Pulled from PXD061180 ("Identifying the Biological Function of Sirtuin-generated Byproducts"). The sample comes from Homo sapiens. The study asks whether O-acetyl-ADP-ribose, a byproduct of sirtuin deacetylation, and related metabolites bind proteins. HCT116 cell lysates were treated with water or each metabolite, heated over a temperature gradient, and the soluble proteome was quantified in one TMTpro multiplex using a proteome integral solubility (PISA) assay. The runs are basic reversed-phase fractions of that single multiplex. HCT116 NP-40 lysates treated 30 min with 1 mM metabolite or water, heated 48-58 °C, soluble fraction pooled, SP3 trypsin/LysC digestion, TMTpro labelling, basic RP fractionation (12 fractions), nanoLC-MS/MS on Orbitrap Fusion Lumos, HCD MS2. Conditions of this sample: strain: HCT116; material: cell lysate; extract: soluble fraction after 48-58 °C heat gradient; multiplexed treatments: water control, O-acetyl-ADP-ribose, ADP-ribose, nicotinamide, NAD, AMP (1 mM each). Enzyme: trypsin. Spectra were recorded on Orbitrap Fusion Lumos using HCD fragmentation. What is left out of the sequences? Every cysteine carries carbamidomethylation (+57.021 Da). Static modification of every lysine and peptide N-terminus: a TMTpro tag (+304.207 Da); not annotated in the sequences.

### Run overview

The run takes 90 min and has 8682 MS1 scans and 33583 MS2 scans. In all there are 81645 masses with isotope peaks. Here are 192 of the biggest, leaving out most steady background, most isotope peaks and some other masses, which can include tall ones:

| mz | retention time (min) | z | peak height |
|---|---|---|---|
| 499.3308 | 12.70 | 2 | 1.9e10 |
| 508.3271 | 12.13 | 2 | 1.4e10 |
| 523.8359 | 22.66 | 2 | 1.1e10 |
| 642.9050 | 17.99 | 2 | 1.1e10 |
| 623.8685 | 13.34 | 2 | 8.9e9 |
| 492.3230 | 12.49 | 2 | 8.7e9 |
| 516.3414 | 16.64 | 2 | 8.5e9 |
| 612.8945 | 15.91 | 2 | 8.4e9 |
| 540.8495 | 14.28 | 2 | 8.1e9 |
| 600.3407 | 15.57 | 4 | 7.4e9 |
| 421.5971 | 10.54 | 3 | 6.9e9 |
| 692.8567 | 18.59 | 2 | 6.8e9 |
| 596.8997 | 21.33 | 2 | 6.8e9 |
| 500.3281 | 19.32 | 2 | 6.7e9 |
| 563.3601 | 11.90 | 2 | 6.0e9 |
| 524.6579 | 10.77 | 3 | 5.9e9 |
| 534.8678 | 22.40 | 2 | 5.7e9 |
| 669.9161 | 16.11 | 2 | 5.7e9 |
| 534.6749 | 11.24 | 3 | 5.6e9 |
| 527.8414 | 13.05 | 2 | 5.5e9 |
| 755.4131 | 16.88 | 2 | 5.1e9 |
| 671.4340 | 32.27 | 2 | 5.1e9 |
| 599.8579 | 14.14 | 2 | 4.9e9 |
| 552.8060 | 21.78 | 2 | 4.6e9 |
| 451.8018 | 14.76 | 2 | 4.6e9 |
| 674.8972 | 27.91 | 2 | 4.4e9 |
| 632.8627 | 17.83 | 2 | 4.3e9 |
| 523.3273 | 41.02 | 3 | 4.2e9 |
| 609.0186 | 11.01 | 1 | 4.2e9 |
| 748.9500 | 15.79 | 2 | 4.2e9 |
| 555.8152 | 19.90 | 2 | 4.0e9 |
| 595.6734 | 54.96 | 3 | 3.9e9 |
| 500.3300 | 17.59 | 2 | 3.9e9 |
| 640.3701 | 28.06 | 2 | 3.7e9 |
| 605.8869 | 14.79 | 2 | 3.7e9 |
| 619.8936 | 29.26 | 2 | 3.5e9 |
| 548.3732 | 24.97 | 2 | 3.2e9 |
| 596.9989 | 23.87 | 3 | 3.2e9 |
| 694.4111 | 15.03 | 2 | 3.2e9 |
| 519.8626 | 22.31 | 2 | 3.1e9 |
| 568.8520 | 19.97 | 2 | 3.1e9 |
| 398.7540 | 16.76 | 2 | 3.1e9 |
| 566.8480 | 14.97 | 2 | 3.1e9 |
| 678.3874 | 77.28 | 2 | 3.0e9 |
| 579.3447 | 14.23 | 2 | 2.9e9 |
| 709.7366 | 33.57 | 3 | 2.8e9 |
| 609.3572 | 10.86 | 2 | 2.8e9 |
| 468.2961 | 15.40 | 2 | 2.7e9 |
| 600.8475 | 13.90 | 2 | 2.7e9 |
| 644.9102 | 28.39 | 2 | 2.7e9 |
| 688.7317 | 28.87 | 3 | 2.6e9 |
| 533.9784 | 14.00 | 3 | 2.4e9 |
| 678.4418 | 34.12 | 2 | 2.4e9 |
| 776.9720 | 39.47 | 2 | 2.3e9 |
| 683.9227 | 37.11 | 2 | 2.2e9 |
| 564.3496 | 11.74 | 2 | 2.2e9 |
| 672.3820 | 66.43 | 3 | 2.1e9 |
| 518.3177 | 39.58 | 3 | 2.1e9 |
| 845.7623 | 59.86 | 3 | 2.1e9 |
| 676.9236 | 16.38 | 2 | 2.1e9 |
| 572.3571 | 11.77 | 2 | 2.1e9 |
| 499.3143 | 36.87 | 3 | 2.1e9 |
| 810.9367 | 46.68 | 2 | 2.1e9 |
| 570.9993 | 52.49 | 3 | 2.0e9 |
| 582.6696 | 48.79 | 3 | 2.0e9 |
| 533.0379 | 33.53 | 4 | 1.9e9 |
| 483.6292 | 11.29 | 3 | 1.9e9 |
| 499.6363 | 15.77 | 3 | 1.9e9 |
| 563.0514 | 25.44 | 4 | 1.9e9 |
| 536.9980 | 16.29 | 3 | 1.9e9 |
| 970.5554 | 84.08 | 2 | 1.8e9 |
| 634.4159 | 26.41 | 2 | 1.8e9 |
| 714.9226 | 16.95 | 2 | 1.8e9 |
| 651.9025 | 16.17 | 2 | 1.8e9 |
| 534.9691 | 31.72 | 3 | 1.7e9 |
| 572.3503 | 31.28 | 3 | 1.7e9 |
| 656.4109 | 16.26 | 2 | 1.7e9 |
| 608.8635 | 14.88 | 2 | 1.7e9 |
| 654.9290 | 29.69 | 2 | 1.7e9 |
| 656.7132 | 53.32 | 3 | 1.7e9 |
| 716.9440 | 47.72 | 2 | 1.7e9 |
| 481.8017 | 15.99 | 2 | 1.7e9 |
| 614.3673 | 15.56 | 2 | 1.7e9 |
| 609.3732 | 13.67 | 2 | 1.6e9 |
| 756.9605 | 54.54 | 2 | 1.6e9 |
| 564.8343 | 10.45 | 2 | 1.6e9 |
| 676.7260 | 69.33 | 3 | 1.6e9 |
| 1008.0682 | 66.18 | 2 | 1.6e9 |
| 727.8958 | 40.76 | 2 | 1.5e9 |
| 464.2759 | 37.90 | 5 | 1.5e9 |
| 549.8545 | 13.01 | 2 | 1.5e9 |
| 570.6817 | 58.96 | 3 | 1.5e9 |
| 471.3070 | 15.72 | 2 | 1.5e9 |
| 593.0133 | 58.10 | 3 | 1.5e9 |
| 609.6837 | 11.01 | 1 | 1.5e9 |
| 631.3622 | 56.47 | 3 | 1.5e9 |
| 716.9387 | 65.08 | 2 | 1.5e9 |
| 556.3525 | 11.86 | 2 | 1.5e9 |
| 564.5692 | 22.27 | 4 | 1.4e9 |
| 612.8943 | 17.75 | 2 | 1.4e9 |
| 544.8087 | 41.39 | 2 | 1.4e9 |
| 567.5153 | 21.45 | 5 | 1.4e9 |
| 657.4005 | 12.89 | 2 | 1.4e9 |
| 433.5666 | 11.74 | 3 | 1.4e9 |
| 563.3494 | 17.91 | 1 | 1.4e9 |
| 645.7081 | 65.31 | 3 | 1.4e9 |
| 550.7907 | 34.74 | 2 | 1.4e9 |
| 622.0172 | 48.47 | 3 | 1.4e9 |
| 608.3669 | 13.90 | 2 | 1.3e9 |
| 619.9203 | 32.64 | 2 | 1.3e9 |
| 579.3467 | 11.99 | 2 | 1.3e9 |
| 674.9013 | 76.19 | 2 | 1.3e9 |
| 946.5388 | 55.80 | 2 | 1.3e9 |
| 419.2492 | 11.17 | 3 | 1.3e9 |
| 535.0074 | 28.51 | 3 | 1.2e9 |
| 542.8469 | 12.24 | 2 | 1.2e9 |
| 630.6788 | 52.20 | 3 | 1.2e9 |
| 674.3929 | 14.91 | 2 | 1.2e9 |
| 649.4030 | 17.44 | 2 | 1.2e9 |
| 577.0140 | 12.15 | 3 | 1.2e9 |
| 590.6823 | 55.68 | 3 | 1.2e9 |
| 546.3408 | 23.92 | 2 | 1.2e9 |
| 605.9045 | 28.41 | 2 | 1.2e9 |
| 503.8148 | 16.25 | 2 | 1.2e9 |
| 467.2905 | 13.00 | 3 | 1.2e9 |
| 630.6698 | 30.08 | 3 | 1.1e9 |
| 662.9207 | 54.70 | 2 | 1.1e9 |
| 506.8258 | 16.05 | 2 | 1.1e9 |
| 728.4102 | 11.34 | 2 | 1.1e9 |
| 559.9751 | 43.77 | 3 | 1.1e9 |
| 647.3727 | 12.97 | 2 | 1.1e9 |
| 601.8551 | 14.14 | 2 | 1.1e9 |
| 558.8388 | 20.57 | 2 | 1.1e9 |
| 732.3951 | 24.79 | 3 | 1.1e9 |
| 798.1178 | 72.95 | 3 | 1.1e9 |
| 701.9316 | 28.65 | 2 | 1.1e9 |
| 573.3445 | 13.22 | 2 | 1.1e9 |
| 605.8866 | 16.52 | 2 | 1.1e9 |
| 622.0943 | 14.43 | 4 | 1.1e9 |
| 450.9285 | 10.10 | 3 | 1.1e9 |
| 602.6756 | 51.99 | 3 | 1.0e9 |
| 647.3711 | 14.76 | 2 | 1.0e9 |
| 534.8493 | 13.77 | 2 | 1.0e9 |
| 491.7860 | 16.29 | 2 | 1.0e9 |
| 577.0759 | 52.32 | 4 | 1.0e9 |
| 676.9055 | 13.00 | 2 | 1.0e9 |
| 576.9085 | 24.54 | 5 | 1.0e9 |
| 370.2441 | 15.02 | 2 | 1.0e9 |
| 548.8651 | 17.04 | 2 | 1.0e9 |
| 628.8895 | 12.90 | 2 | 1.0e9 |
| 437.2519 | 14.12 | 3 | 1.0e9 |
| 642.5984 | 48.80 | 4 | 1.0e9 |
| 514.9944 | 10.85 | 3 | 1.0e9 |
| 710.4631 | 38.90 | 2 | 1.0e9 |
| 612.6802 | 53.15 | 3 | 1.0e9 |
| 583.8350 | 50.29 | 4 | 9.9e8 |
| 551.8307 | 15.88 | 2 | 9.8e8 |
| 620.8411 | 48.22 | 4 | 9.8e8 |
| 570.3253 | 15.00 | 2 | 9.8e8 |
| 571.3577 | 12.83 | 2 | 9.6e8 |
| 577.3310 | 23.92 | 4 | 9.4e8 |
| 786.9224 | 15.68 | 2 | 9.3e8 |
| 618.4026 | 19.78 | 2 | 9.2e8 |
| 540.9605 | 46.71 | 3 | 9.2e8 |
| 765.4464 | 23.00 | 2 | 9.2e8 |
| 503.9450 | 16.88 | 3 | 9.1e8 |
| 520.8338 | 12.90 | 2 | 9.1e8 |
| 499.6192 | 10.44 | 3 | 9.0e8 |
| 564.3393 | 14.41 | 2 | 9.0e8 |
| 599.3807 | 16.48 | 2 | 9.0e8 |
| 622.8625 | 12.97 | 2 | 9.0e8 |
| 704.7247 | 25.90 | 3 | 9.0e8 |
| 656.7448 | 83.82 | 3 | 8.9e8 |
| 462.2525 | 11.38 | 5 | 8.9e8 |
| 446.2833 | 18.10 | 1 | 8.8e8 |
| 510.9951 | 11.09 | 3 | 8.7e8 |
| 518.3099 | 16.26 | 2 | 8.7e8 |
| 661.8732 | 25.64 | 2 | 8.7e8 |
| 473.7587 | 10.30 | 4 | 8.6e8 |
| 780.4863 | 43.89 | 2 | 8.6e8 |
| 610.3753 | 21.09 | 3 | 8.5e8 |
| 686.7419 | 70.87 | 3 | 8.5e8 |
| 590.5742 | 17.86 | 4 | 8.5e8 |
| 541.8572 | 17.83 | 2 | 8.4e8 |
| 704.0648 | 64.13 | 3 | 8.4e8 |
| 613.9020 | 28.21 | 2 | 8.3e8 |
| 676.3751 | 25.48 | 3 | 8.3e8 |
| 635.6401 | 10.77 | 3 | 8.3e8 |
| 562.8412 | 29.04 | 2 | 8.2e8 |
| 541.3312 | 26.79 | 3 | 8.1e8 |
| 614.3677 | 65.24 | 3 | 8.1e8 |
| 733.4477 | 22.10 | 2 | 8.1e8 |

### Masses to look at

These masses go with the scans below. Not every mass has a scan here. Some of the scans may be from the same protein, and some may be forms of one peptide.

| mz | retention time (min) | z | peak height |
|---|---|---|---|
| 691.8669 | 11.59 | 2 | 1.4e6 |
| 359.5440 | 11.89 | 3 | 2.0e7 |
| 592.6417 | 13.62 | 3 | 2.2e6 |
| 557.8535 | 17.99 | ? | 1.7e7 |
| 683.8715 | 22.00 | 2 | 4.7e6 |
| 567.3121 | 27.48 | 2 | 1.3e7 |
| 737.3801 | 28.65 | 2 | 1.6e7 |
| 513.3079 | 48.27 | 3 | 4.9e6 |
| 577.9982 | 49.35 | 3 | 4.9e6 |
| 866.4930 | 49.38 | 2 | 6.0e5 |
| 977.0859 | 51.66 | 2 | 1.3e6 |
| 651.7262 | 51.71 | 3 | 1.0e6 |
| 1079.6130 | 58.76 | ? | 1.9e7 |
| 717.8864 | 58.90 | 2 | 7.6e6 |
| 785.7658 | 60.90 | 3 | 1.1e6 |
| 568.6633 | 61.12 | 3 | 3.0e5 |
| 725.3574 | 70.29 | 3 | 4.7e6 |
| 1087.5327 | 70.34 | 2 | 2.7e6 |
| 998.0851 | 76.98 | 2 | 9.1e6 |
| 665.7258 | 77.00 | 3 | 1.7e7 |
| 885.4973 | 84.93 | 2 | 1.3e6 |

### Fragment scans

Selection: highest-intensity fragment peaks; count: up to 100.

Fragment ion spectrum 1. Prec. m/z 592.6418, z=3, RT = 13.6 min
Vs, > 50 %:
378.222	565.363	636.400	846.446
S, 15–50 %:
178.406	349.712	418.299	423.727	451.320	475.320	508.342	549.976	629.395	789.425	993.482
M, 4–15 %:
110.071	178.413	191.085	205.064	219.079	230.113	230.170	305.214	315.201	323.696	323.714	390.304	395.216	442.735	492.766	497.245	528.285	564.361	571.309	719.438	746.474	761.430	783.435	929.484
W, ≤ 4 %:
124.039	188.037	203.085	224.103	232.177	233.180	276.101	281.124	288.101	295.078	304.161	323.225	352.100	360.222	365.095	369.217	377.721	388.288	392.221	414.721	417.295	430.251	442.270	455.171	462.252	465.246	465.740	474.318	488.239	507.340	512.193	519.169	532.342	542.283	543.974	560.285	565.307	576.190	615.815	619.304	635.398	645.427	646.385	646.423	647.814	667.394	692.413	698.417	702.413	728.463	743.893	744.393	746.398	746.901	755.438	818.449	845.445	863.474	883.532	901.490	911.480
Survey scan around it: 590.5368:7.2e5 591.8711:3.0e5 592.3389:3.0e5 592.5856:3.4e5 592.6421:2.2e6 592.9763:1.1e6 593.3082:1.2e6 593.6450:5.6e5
Assignments: 451.320 [y1 +K] | 508.342 [y2 +G] | 565.363 [y3 +G] | 636.400 [y4 +A] | 783.435 [y5 +M[+15.9949]] | 392.221 [y5(2+)] | 465.740 [y6(2+) +M[+15.9949]] | 418.299 [b1 +L] | 475.320 [b2 +G] | 629.395 [b4 +PG] | 789.425 [b5 +C] | 846.446 [b6 +G] | 993.482 [b7 +M[+15.9949]] | 719.438 [y5-CH4SO] | 360.222 [y5-CH4SO(2+)] | 929.484 [b7-CH4SO] | 390.304 [a1] | 761.430 [a5] | 818.449 [a6] | 571.309 [p-CH4SO(3+)] | 191.085 [internal M[+15.9949]A-CO] | 205.064 [internal GM[+15.9949]] | 219.079 [internal M[+15.9949]A] | 276.101 [internal M[+15.9949]AG] | 295.078 [internal M[+15.9949]M[+15.9949]] | 352.100 [internal GM[+15.9949]M[+15.9949]] | 365.095 [internal CGM[+15.9949]] | 519.169 [internal PGCGM[+15.9949]] | 305.214 [intact tag]
Match: LGPGCGM[+15.9949]M[+15.9949]AGGK
Confidence: 0.99
Protein: Elongator complex protein 4 (ELP4, Q96EB1)

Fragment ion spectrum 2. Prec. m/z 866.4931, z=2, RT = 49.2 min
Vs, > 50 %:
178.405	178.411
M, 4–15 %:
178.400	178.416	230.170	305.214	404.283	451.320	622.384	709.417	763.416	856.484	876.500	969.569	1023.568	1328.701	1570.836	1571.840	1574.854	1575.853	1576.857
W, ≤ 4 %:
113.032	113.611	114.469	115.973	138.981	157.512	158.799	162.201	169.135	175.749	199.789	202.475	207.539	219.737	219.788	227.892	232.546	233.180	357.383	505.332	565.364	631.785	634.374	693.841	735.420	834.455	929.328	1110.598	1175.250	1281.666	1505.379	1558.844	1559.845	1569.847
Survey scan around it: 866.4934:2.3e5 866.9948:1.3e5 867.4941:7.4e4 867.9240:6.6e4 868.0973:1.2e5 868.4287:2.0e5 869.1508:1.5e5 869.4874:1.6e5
Assignments: 451.320 [y1 +K] | 565.364 [y2 +N] | 622.384 [y3 +G] | 709.417 [y4 +S] | 856.484 [y5 +F] | 969.569 [y6 +L] | 1328.701 [y9 +TEE] | 404.283 [b1 +V] | 505.332 [b2 +T] | 634.374 [b3 +E] | 763.416 [b4 +E] | 876.500 [b5 +L] | 1023.568 [b6 +F] | 1110.598 [b7 +S] | 1281.666 [b9 +GN] | 735.420 [a4] | 305.214 [intact tag]
Match: VTEELFSGNK
Confidence: 0.99
Protein: Fucose-1-phosphate guanylyltransferase (FPGT, O14772)

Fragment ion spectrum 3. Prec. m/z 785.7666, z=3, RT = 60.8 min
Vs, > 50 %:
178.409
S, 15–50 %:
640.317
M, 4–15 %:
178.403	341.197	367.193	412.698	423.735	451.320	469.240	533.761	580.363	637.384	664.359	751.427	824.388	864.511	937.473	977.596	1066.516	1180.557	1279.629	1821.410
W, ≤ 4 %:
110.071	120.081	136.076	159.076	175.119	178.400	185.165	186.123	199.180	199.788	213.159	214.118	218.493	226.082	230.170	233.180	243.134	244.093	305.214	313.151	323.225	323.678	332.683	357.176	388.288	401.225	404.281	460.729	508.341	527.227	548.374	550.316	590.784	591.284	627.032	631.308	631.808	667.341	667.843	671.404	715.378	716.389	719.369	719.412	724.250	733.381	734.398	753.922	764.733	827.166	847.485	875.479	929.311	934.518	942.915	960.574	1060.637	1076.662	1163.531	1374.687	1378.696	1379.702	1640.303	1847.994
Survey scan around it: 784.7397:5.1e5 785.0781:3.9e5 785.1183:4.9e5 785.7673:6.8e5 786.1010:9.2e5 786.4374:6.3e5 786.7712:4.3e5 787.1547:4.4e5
Assignments: 451.320 [y1 +K] | 580.363 [y2 +E] | 637.384 [y3 +G] | 751.427 [y4 +N] | 864.511 [y5 +L] | 977.596 [y6 +I] | 1076.662 [y7 +V] | 550.316 [b3 +SGT] | 664.359 [b4 +N] | 824.388 [b5 +C] | 937.473 [b6 +L] | 1066.516 [b7 +E] | 1180.557 [b8 +N] | 1279.629 [b9 +V] | 1378.696 [b10 +V] | 734.398 [y4-NH3] | 847.485 [y5-NH3] | 960.574 [y6-NH3] | 1163.531 [b8-NH3] | 357.176 [internal LEN] | 305.214 [intact tag] | 1379.702 [b10 M+1]
Match: SGTNCLENVVILNGEK
Confidence: 0.99
Protein: Brefeldin A-inhibited guanine nucleotide-exchange protein 1 (ARFGEF1, Q9Y6D6)

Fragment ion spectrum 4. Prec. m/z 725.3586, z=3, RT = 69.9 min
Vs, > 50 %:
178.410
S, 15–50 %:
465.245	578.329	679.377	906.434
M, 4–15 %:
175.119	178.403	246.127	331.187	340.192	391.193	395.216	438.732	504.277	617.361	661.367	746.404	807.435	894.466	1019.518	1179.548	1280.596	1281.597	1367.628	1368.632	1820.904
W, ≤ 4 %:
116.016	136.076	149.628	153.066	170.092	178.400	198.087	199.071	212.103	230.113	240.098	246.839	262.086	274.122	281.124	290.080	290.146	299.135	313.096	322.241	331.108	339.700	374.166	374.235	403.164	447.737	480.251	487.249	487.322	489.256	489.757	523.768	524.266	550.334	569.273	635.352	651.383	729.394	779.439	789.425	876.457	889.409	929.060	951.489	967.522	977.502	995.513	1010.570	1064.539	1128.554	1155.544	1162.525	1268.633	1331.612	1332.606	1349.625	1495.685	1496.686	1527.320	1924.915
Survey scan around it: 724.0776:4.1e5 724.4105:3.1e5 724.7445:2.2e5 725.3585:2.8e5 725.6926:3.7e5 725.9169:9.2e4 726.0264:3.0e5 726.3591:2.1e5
Assignments: 175.119 [y1 +R] | 290.146 [y2 +D] | 391.193 [y3 +T] | 504.277 [y4 +L] | 617.361 [y5 +L] | 746.404 [y6 +E] | 906.434 [y7 +C] | 1019.518 [y8 +L] | 1179.548 [y9 +C] | 1280.596 [y10 +T] | 1367.628 [y11 +S] | 1495.685 [y12 +Q] | 465.245 [b1 +C] | 578.329 [b2 +L] | 679.377 [b3 +T] | 807.435 [b4 +Q] | 894.466 [b5 +S] | 995.513 [b6 +T] | 1155.544 [b7 +C] | 1268.633 [b8 +L] | 374.166 [y3-NH3] | 487.249 [y4-NH3] | 889.409 [y7-NH3] | 1162.525 [y9-NH3] | 1349.625 [y11-H2O] | 661.367 [b3-H2O] | 789.425 [b4-H2O] | 876.457 [b5-H2O] | 977.502 [b6-H2O] | 550.334 [a2] | 651.383 [a3] | 779.439 [a4] | 967.522 [a6] | 212.103 [internal TQ-H2O] | 230.113 [internal TQ] | 246.127 [internal CL-CO] | 262.086 [internal TC] | 274.122 [internal CL] | 290.080 [internal CE] | 403.164 [internal LCE] | 1281.597 [y10 M+1] | 1496.686 [y12 M+1]
Match: CLTQSTCLCELLTDR
Confidence: 0.99
Protein: FHF complex subunit HOOK interacting protein 2A (FHIP2A, Q5W0V3)

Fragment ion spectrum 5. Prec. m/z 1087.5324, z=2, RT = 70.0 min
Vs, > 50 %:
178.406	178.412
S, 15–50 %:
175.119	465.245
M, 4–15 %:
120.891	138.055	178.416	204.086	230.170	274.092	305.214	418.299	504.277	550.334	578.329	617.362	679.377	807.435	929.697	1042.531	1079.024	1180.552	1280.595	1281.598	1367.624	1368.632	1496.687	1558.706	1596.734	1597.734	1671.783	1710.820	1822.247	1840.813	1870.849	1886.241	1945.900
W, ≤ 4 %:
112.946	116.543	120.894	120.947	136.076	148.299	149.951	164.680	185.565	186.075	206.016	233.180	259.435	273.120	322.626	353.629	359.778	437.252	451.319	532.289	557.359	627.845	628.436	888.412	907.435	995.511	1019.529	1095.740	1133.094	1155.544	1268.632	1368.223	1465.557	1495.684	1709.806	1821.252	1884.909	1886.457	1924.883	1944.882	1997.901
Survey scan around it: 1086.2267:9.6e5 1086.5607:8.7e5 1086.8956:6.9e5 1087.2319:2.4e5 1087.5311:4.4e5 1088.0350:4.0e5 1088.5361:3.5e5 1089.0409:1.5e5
Same neutral mass as scan 4, in a different charge state and at about the same time. Recurring here: scan 4's b7, b8, y1, y4, y5, y10, y11 and y12.
Assignments: 175.119 [y1 +R] | 504.277 [y4 +LTD] | 617.362 [y5 +L] | 1280.595 [y10] | 1367.624 [y11 +S] | 1495.684 [y12 +Q] | 1596.734 [y13 +T] | 1709.806 [y14 +L] | 465.245 [b1 +C] | 578.329 [b2 +L] | 679.377 [b3 +T] | 807.435 [b4 +Q] | 995.511 [b6 +ST] | 1155.544 [b7 +C] | 1268.632 [b8 +L] | 1884.909 [b13] | 273.120 [y2-NH3] | 437.252 [a1] | 550.334 [a2] | 1079.024 [p-NH3(2+)] | 305.214 [intact tag] | 1281.598 [y10 M+1] | 1368.632 [y11 M+1]
Match: CLTQSTCLCELLTDR
Confidence: 0.99
Protein: FHF complex subunit HOOK interacting protein 2A (FHIP2A, Q5W0V3)

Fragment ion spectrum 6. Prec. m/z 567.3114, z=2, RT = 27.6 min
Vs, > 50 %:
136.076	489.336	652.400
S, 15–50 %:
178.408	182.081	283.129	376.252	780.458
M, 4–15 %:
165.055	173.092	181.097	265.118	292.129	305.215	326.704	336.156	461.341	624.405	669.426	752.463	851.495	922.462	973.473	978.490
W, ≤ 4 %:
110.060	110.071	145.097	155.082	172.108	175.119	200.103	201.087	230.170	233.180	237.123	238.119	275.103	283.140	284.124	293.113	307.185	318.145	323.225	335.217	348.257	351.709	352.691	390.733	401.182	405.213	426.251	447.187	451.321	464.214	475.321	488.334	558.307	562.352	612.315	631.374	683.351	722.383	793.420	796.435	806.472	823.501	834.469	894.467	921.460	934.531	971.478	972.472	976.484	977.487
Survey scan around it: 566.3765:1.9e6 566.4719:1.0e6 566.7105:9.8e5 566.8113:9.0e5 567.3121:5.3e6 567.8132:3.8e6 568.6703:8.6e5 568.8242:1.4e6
Assignments: 182.081 [y1 +Y] | 283.129 [y2 +T] | 376.252 [b1 +A] | 489.336 [b2 +I] | 652.400 [b3 +Y] | 780.458 [b4 +Q] | 851.495 [b5 +A] | 265.118 [y2-H2O] | 336.156 [y3-H2O] | 464.214 [y4-H2O] | 834.469 [b5-NH3] | 934.531 [b6-H2O] | 348.257 [a1] | 461.341 [a2] | 624.405 [a3] | 752.463 [a4] | 823.501 [a5] | 558.307 [p-H2O(2+)] | 145.097 [internal AT-CO] | 155.082 [internal AT-H2O] | 172.108 [internal QA-CO] | 173.092 [internal AT] | 200.103 [internal QA] | 292.129 [internal YQ] | 405.213 [internal IYQ] | 136.076 [imm Y] | 305.215 [intact tag]
Match: AIYQATY
Confidence: 0.99
Protein: Proteasome subunit beta type-5 (PSMB5, P28074)

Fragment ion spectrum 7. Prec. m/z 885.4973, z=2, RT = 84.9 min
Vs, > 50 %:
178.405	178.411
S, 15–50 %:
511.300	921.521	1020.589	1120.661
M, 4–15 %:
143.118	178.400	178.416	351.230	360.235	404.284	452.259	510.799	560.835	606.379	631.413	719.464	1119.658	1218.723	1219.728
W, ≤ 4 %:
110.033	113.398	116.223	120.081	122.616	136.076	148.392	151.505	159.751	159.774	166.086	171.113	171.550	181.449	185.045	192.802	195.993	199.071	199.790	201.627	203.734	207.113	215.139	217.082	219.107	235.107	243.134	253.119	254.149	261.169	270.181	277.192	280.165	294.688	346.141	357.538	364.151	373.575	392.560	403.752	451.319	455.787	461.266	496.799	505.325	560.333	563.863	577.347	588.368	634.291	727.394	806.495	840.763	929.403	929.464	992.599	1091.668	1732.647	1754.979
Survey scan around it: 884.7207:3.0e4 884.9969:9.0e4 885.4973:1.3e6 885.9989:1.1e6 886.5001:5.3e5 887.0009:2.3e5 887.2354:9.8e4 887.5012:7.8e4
Assignments: 166.086 [y1 +F] | 253.119 [y2 +S] | 404.284 [b1 +V] | 606.379 [b3 +TT] | 719.464 [b4 +L] | 806.495 [b5 +S] | 921.521 [b6 +D] | 1020.589 [b7 +V] | 1119.658 [b8 +V] | 1218.723 [b9 +V] | 235.107 [y2-H2O] | 364.151 [y3-H2O] | 588.368 [b3-H2O] | 992.599 [a7] | 1091.668 [a8] | 270.181 [internal VGL] | 120.081 [imm F] | 1120.661 [b8 M+1] | 1219.728 [b9 M+1]
Match: VTTLSDVVVGLESF
Confidence: 0.99
Protein: Elongator complex protein 4 (ELP4, Q96EB1)

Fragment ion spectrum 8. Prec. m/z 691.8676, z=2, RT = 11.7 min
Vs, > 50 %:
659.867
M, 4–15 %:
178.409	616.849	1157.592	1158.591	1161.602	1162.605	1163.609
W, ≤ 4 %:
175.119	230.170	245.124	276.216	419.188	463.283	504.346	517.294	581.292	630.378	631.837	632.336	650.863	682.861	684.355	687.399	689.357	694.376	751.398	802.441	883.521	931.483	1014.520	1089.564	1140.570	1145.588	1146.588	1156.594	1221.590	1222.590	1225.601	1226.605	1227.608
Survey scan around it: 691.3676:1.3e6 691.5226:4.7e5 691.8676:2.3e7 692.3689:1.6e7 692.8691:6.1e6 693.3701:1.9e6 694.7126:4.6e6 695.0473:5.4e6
Assignments: 175.119 [y1 +R] | 632.336 [y6] | 689.357 [y7 +G] | 802.441 [y8 +I] | 931.483 [y9 +E] | 581.292 [b2 +M[+15.9949]E] | 694.376 [b3 +I] | 751.398 [b4 +G] | 245.124 [y2-NH3] | 419.188 [y4-NH3] | 517.294 [b2-CH4SO] | 630.378 [b3-CH4SO] | 687.399 [b4-CH4SO] | 883.521 [b6-CH4SO] | 659.867 [p-CH4SO(2+)] | 682.861 [p-H2O(2+)]
Match: M[+15.9949]EIGPVSSSR
Confidence: 0.90
Protein: Elongator complex protein 4 (ELP4, Q96EB1)

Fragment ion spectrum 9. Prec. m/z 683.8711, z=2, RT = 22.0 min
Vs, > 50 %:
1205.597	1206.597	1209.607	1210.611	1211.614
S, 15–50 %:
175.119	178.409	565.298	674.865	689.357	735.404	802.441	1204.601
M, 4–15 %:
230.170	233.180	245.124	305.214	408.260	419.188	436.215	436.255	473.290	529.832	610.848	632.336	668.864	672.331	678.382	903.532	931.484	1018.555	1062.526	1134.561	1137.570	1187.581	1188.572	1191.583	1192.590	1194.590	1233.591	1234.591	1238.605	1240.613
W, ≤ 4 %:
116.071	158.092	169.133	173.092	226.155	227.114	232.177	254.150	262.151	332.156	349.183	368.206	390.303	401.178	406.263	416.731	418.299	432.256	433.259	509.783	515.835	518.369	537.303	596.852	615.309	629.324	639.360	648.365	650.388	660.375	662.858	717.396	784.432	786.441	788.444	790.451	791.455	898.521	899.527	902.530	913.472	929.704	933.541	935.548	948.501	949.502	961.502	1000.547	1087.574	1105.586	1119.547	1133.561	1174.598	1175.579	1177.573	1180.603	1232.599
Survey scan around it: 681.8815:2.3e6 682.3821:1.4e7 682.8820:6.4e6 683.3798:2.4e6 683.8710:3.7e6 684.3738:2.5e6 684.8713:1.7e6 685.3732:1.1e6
Compared with scan 8, the neutral mass is about 15.99 Da lighter. Shared peaks include that scan's y1, y6, y7, y8 and y9. Moved by the same mass: scan 8's b2 to 565.298, b3 to 678.382, b4 to 735.404.
Assignments: 175.119 [y1 +R] | 262.151 [y2 +S] | 349.183 [y3 +S] | 436.215 [y4 +S] | 632.336 [y6 +PV] | 689.357 [y7 +G] | 802.441 [y8 +I] | 931.484 [y9 +E] | 436.255 [b1 +M] | 565.298 [b2 +E] | 678.382 [b3 +I] | 735.404 [b4 +G] | 1018.555 [b7 +PVS] | 1105.586 [b8 +S] | 158.092 [y1-NH3] | 245.124 [y2-NH3] | 332.156 [y3-NH3] | 419.188 [y4-NH3] | 615.309 [y6-NH3] | 672.331 [y7-NH3] | 784.432 [y8-H2O] | 913.472 [y9-H2O] | 660.375 [b3-H2O] | 717.396 [b4-H2O] | 1000.547 [b7-H2O] | 1087.574 [b8-H2O] | 408.260 [a1] | 537.303 [a2] | 650.388 [a3] | 674.865 [p-H2O(2+)] | 254.150 [internal GPV] | 305.214 [intact tag]
Match: MEIGPVSSSR
Confidence: 0.99
Protein: Elongator complex protein 4 (ELP4, Q96EB1)

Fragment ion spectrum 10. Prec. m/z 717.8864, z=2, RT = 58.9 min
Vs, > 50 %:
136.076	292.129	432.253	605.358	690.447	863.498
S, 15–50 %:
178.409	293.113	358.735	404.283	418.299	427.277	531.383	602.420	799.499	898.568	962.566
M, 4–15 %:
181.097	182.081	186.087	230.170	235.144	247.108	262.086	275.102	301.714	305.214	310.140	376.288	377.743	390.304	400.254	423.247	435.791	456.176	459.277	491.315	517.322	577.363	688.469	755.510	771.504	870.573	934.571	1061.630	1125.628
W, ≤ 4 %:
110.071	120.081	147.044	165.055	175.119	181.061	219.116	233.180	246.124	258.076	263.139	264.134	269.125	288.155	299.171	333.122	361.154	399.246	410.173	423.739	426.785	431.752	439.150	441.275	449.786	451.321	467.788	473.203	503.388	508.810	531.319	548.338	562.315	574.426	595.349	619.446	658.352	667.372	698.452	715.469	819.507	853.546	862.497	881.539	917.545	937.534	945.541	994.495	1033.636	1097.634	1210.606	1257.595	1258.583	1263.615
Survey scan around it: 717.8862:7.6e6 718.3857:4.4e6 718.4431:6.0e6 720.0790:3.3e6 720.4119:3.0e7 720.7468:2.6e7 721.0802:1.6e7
Assignments: 182.081 [y1 +Y] | 310.140 [y2 +Q] | 473.203 [y3 +Y] | 418.299 [b1 +L] | 531.383 [b2 +L] | 602.420 [b3 +A] | 863.498 [b5 +NM[+15.9949]] | 962.566 [b6 +V] | 1125.628 [b7 +Y] | 292.129 [y2-H2O] | 293.113 [y2-NH3] | 456.176 [y3-NH3] | 698.452 [b4-H2O] | 799.499 [b5-CH4SO] | 898.568 [b6-CH4SO] | 945.541 [b6-NH3] | 1061.630 [b7-CH4SO] | 390.304 [a1] | 503.388 [a2] | 574.426 [a3] | 934.571 [a6] | 1097.634 [a7] | 299.171 [internal LAN] | 333.122 [internal ANM[+15.9949]] | 361.154 [internal NM[+15.9949]V] | 410.173 [internal M[+15.9949]VY] | 136.076 [imm Y] | 305.214 [intact tag]
Match: LLANM[+15.9949]VYQY
Confidence: 0.99
Protein: Proteasome subunit beta type-5 (PSMB5, P28074)

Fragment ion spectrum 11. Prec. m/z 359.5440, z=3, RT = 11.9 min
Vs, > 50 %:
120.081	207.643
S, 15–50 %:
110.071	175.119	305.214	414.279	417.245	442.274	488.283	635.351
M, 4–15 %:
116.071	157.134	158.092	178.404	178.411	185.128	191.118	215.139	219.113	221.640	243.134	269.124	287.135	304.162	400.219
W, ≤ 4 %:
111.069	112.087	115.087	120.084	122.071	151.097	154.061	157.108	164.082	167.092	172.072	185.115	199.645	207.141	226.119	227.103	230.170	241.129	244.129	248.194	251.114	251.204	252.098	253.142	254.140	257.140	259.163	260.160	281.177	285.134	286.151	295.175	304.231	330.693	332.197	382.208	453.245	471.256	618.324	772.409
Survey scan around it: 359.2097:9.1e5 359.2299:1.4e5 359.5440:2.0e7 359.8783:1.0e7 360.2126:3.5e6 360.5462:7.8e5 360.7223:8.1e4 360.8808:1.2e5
Assignments: none made
Match: no peptide assigned

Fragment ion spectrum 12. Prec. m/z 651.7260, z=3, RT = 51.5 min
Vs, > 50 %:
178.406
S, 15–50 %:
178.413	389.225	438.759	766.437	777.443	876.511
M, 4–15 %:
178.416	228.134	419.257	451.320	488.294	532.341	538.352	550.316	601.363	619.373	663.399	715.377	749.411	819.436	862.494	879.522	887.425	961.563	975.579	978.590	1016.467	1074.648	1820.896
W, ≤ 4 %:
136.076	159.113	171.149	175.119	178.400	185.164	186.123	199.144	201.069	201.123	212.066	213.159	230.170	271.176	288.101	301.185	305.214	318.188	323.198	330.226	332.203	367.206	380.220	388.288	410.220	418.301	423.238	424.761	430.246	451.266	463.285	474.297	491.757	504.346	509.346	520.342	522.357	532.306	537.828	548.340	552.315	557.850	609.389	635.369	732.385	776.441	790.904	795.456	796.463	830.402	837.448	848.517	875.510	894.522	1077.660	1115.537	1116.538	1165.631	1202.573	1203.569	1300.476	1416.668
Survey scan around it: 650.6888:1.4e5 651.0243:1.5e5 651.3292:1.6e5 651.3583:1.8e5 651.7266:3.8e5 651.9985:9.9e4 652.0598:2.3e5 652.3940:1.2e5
Assignments: 451.320 [y1 +K] | 538.352 [y2 +S] | 766.437 [y4 +NN] | 879.522 [y5 +L] | 978.590 [y6 +V] | 1077.660 [y7 +V] | 796.463 [y12(2+)] | 463.285 [b2 +GT] | 550.316 [b3 +S] | 663.399 [b4 +L] | 777.443 [b5 +N] | 876.511 [b6 +V] | 975.579 [b7 +V] | 1074.648 [b8 +V] | 520.342 [y2-H2O] | 635.369 [y3-NH3] | 318.188 [y3-NH3(2+)] | 749.411 [y4-NH3] | 862.494 [y5-NH3] | 961.563 [y6-NH3] | 532.306 [b3-H2O] | 848.517 [a6] | 305.214 [intact tag]
Match: GTSLNVVVLNNSK
Confidence: 0.99
Protein: Fucose-1-phosphate guanylyltransferase (FPGT, O14772)

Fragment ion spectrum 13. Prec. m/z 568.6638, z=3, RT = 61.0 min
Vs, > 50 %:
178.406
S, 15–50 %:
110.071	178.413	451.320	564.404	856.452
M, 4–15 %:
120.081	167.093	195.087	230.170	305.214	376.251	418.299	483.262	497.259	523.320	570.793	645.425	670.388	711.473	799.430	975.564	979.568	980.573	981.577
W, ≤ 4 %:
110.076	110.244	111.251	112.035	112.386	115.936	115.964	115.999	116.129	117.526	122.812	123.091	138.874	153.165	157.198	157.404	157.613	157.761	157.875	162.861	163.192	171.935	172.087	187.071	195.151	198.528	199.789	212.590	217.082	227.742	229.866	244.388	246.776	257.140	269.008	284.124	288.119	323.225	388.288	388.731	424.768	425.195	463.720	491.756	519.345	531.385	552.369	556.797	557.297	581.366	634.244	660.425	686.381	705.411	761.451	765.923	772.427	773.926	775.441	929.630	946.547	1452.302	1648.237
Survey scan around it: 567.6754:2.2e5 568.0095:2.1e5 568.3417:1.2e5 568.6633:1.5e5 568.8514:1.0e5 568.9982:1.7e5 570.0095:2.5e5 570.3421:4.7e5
Assignments: 451.320 [y1 +K] | 564.404 [y2 +L] | 711.473 [y3 +F] | 424.768 [y4(2+) +H] | 376.251 [b1 +A] | 523.320 [b2 +F] | 670.388 [b3 +F] | 799.430 [b4 +E] | 856.452 [b5 +G] | 497.259 [b6(2+) +H] | 570.793 [b7(2+) +F] | 110.071 [imm H] | 120.081 [imm F] | 305.214 [intact tag]
Match: AFFEGHFLK
Confidence: 0.99
Protein: FHF complex subunit HOOK interacting protein 2A (FHIP2A, Q5W0V3)

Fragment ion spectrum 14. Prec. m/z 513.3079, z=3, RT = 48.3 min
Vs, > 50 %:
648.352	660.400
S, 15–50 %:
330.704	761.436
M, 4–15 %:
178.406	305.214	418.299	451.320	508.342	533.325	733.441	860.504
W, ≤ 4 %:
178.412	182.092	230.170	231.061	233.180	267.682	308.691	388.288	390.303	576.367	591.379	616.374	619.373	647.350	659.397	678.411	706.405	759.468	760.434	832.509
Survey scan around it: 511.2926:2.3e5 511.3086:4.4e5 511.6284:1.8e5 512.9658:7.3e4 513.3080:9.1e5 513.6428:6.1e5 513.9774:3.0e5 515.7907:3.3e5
Assignments: 451.320 [y1 +K] | 508.342 [y2 +G] | 591.379 [y3 +T[-18.0106]] | 678.411 [y4 +S] | 418.299 [b1 +L] | 533.325 [b2 +D] | 648.352 [b3 +D] | 761.436 [b4 +L] | 860.504 [b5 +V] | 660.400 [y4-H2O] | 330.704 [y4-H2O(2+)] | 759.468 [y5-H2O] | 390.303 [a1] | 733.441 [a4] | 832.509 [a5] | 231.061 [internal DD] | 305.214 [intact tag]
Match: LDDLVST[-18.0106]GK
Confidence: 0.70
Close rivals: LDDLVS[-18.0106]TGK (0.20)
Same sequence; the site is what is uncertain.
Protein: ATP-dependent RNA helicase DDX1 (DDX1, Q92499)

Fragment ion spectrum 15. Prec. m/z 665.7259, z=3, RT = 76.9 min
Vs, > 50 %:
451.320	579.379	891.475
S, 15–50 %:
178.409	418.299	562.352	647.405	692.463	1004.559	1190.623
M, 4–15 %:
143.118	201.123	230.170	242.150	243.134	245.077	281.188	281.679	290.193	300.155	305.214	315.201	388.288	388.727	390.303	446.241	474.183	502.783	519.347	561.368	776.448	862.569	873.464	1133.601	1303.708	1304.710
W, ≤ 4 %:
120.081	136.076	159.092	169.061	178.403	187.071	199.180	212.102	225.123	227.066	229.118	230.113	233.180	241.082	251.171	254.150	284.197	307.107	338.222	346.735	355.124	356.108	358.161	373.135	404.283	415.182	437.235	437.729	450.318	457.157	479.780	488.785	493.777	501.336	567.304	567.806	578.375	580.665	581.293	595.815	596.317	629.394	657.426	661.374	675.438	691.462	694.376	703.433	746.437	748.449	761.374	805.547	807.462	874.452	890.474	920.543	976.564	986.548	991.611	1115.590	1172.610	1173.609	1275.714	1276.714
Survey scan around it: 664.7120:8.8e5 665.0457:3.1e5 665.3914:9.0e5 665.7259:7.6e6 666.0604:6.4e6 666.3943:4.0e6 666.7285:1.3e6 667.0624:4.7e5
Assignments: 451.320 [y1 +K] | 579.379 [y2 +Q] | 290.193 [y2(2+)] | 692.463 [y3 +L] | 346.735 [y3(2+)] | 805.547 [y4 +I] | 862.569 [y5 +G] | 991.611 [y6 +E] | 418.299 [b1 +I] | 519.347 [b2 +T] | 647.405 [b3 +Q] | 776.448 [b4 +E] | 891.475 [b5 +D] | 1004.559 [b6 +I] | 1133.601 [b7 +E] | 1190.623 [b8 +G] | 1303.708 [b9 +I] | 561.368 [y2-H2O] | 562.352 [y2-NH3] | 281.679 [y2-NH3(2+)] | 675.438 [y3-NH3] | 338.222 [y3-NH3(2+)] | 501.336 [b2-H2O] | 629.394 [b3-H2O] | 873.464 [b5-H2O] | 874.452 [b5-NH3] | 986.548 [b6-H2O] | 1115.590 [b7-H2O] | 1172.610 [b8-H2O] | 390.303 [a1] | 748.449 [a4] | 976.564 [a6] | 1275.714 [a9] | 169.061 [internal EG-H2O] | 187.071 [internal EG] | 201.123 [internal DI-CO] | 212.102 [internal TQ-H2O] | 225.123 [internal IE-H2O] | 227.066 [internal ED-H2O] | 229.118 [internal DI] | 230.113 [internal TQ] | 242.150 [internal LQ] | 243.134 [internal IE] | 245.077 [internal ED] | 284.197 [internal GIL] | 300.155 [internal IEG] | 355.124 [internal QED-H2O] | 358.161 [internal EDI] | 373.135 [internal QED] | 415.182 [internal DIEG] | 474.183 [internal TQED] | 305.214 [intact tag] | 1173.609 [b8-H2O M+1] | 1276.714 [a9 M+1] | 1304.710 [b9 M+1]
Match: ITQEDIEGILQK
Confidence: 0.99
Protein: Pseudouridylate synthase TRUB1 (TRUB1, Q8WWH5)

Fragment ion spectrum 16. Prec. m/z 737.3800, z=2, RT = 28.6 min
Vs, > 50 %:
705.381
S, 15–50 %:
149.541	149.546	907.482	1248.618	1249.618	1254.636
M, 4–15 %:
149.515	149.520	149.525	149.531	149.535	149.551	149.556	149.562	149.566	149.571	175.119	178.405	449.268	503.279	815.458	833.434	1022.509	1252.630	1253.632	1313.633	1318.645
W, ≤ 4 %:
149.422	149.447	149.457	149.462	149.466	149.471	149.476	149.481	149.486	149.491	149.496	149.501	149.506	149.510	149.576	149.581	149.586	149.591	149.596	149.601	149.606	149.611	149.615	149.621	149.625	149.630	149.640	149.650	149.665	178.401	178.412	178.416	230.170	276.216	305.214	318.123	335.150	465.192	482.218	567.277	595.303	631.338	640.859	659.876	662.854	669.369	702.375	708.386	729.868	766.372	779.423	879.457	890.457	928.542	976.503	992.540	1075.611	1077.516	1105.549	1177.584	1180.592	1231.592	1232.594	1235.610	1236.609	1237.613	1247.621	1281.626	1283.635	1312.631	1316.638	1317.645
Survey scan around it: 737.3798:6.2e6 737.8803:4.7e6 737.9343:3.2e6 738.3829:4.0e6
Assignments: 175.119 [y1 +R] | 335.150 [y2 +C] | 482.218 [y3 +F] | 595.303 [y4 +I] | 708.386 [y5 +I] | 779.423 [y6 +A] | 907.482 [y7 +Q] | 1022.509 [y8 +D] | 567.277 [b2 +M[+15.9949]D] | 766.372 [b4 +QA] | 879.457 [b5 +I] | 992.540 [b6 +I] | 318.123 [y2-NH3] | 465.192 [y3-NH3] | 890.457 [y7-NH3] | 503.279 [b2-CH4SO] | 631.338 [b3-CH4SO] | 702.375 [b4-CH4SO] | 815.458 [b5-CH4SO] | 928.542 [b6-CH4SO] | 1075.611 [b7-CH4SO] | 1281.626 [b8-H2O] | 705.381 [p-CH4SO(2+)] | 305.214 [intact tag]
Match: M[+15.9949]DQAIIFCR
Confidence: 0.90
Protein: ATP-dependent RNA helicase DDX1 (DDX1, Q92499)

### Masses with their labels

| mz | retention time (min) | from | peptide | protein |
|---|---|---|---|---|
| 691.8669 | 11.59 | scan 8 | M[+15.9949]EIGPVSSSR | ELP4 |
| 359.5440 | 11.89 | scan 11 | unlabelled | - |
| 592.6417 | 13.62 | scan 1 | LGPGCGM[+15.9949]M[+15.9949]AGGK | ELP4 |
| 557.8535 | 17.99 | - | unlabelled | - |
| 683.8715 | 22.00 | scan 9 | MEIGPVSSSR | ELP4 |
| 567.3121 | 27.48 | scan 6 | AIYQATY | PSMB5 |
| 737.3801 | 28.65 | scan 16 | M[+15.9949]DQAIIFCR | DDX1 |
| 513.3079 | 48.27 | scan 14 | LDDLVST[-18.0106]GK (site uncertain) | DDX1 |
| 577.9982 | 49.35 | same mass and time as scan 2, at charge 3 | VTEELFSGNK | FPGT |
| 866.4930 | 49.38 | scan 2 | VTEELFSGNK | FPGT |
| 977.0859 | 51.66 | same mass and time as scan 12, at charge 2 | GTSLNVVVLNNSK | FPGT |
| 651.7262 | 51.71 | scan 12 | GTSLNVVVLNNSK | FPGT |
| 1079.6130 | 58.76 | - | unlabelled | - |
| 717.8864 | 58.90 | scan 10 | LLANM[+15.9949]VYQY | PSMB5 |
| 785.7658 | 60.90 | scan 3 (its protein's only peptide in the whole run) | SGTNCLENVVILNGEK | ARFGEF1 (rests on one peptide) |
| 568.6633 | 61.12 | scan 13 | AFFEGHFLK | FHIP2A |
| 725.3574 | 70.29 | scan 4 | CLTQSTCLCELLTDR | FHIP2A |
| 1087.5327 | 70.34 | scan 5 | CLTQSTCLCELLTDR | FHIP2A |
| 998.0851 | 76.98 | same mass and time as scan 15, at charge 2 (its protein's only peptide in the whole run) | ITQEDIEGILQK | TRUB1 (rests on one peptide) |
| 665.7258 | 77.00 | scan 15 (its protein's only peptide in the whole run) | ITQEDIEGILQK | TRUB1 (rests on one peptide) |
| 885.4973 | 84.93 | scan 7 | VTTLSDVVVGLESF | ELP4 |

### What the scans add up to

- Scans 1, 7, 8 and 9: 3 peptides of Elongator complex protein 4 (ELP4, Q96EB1). These scans cover residues 170-179, 317-330 and 408-419 of its 424 residues.
- Scans 2 and 12: 2 peptides of Fucose-1-phosphate guanylyltransferase (FPGT, O14772). These scans cover residues 356-368 and 521-530 of its 607 residues.
- Scans 4, 5 and 13: 2 peptides of FHF complex subunit HOOK interacting protein 2A (FHIP2A, Q5W0V3). These scans cover residues 298-312 and 629-637 of its 765 residues.
- Scans 6 and 10: 2 peptides of Proteasome subunit beta type-5 (PSMB5, P28074). These scans cover residues 141-149 and 218-224 of its 263 residues.
- Scans 14 and 16: 2 peptides of ATP-dependent RNA helicase DDX1 (DDX1, Q92499). These scans cover residues 350-358 and 506-514 of its 740 residues.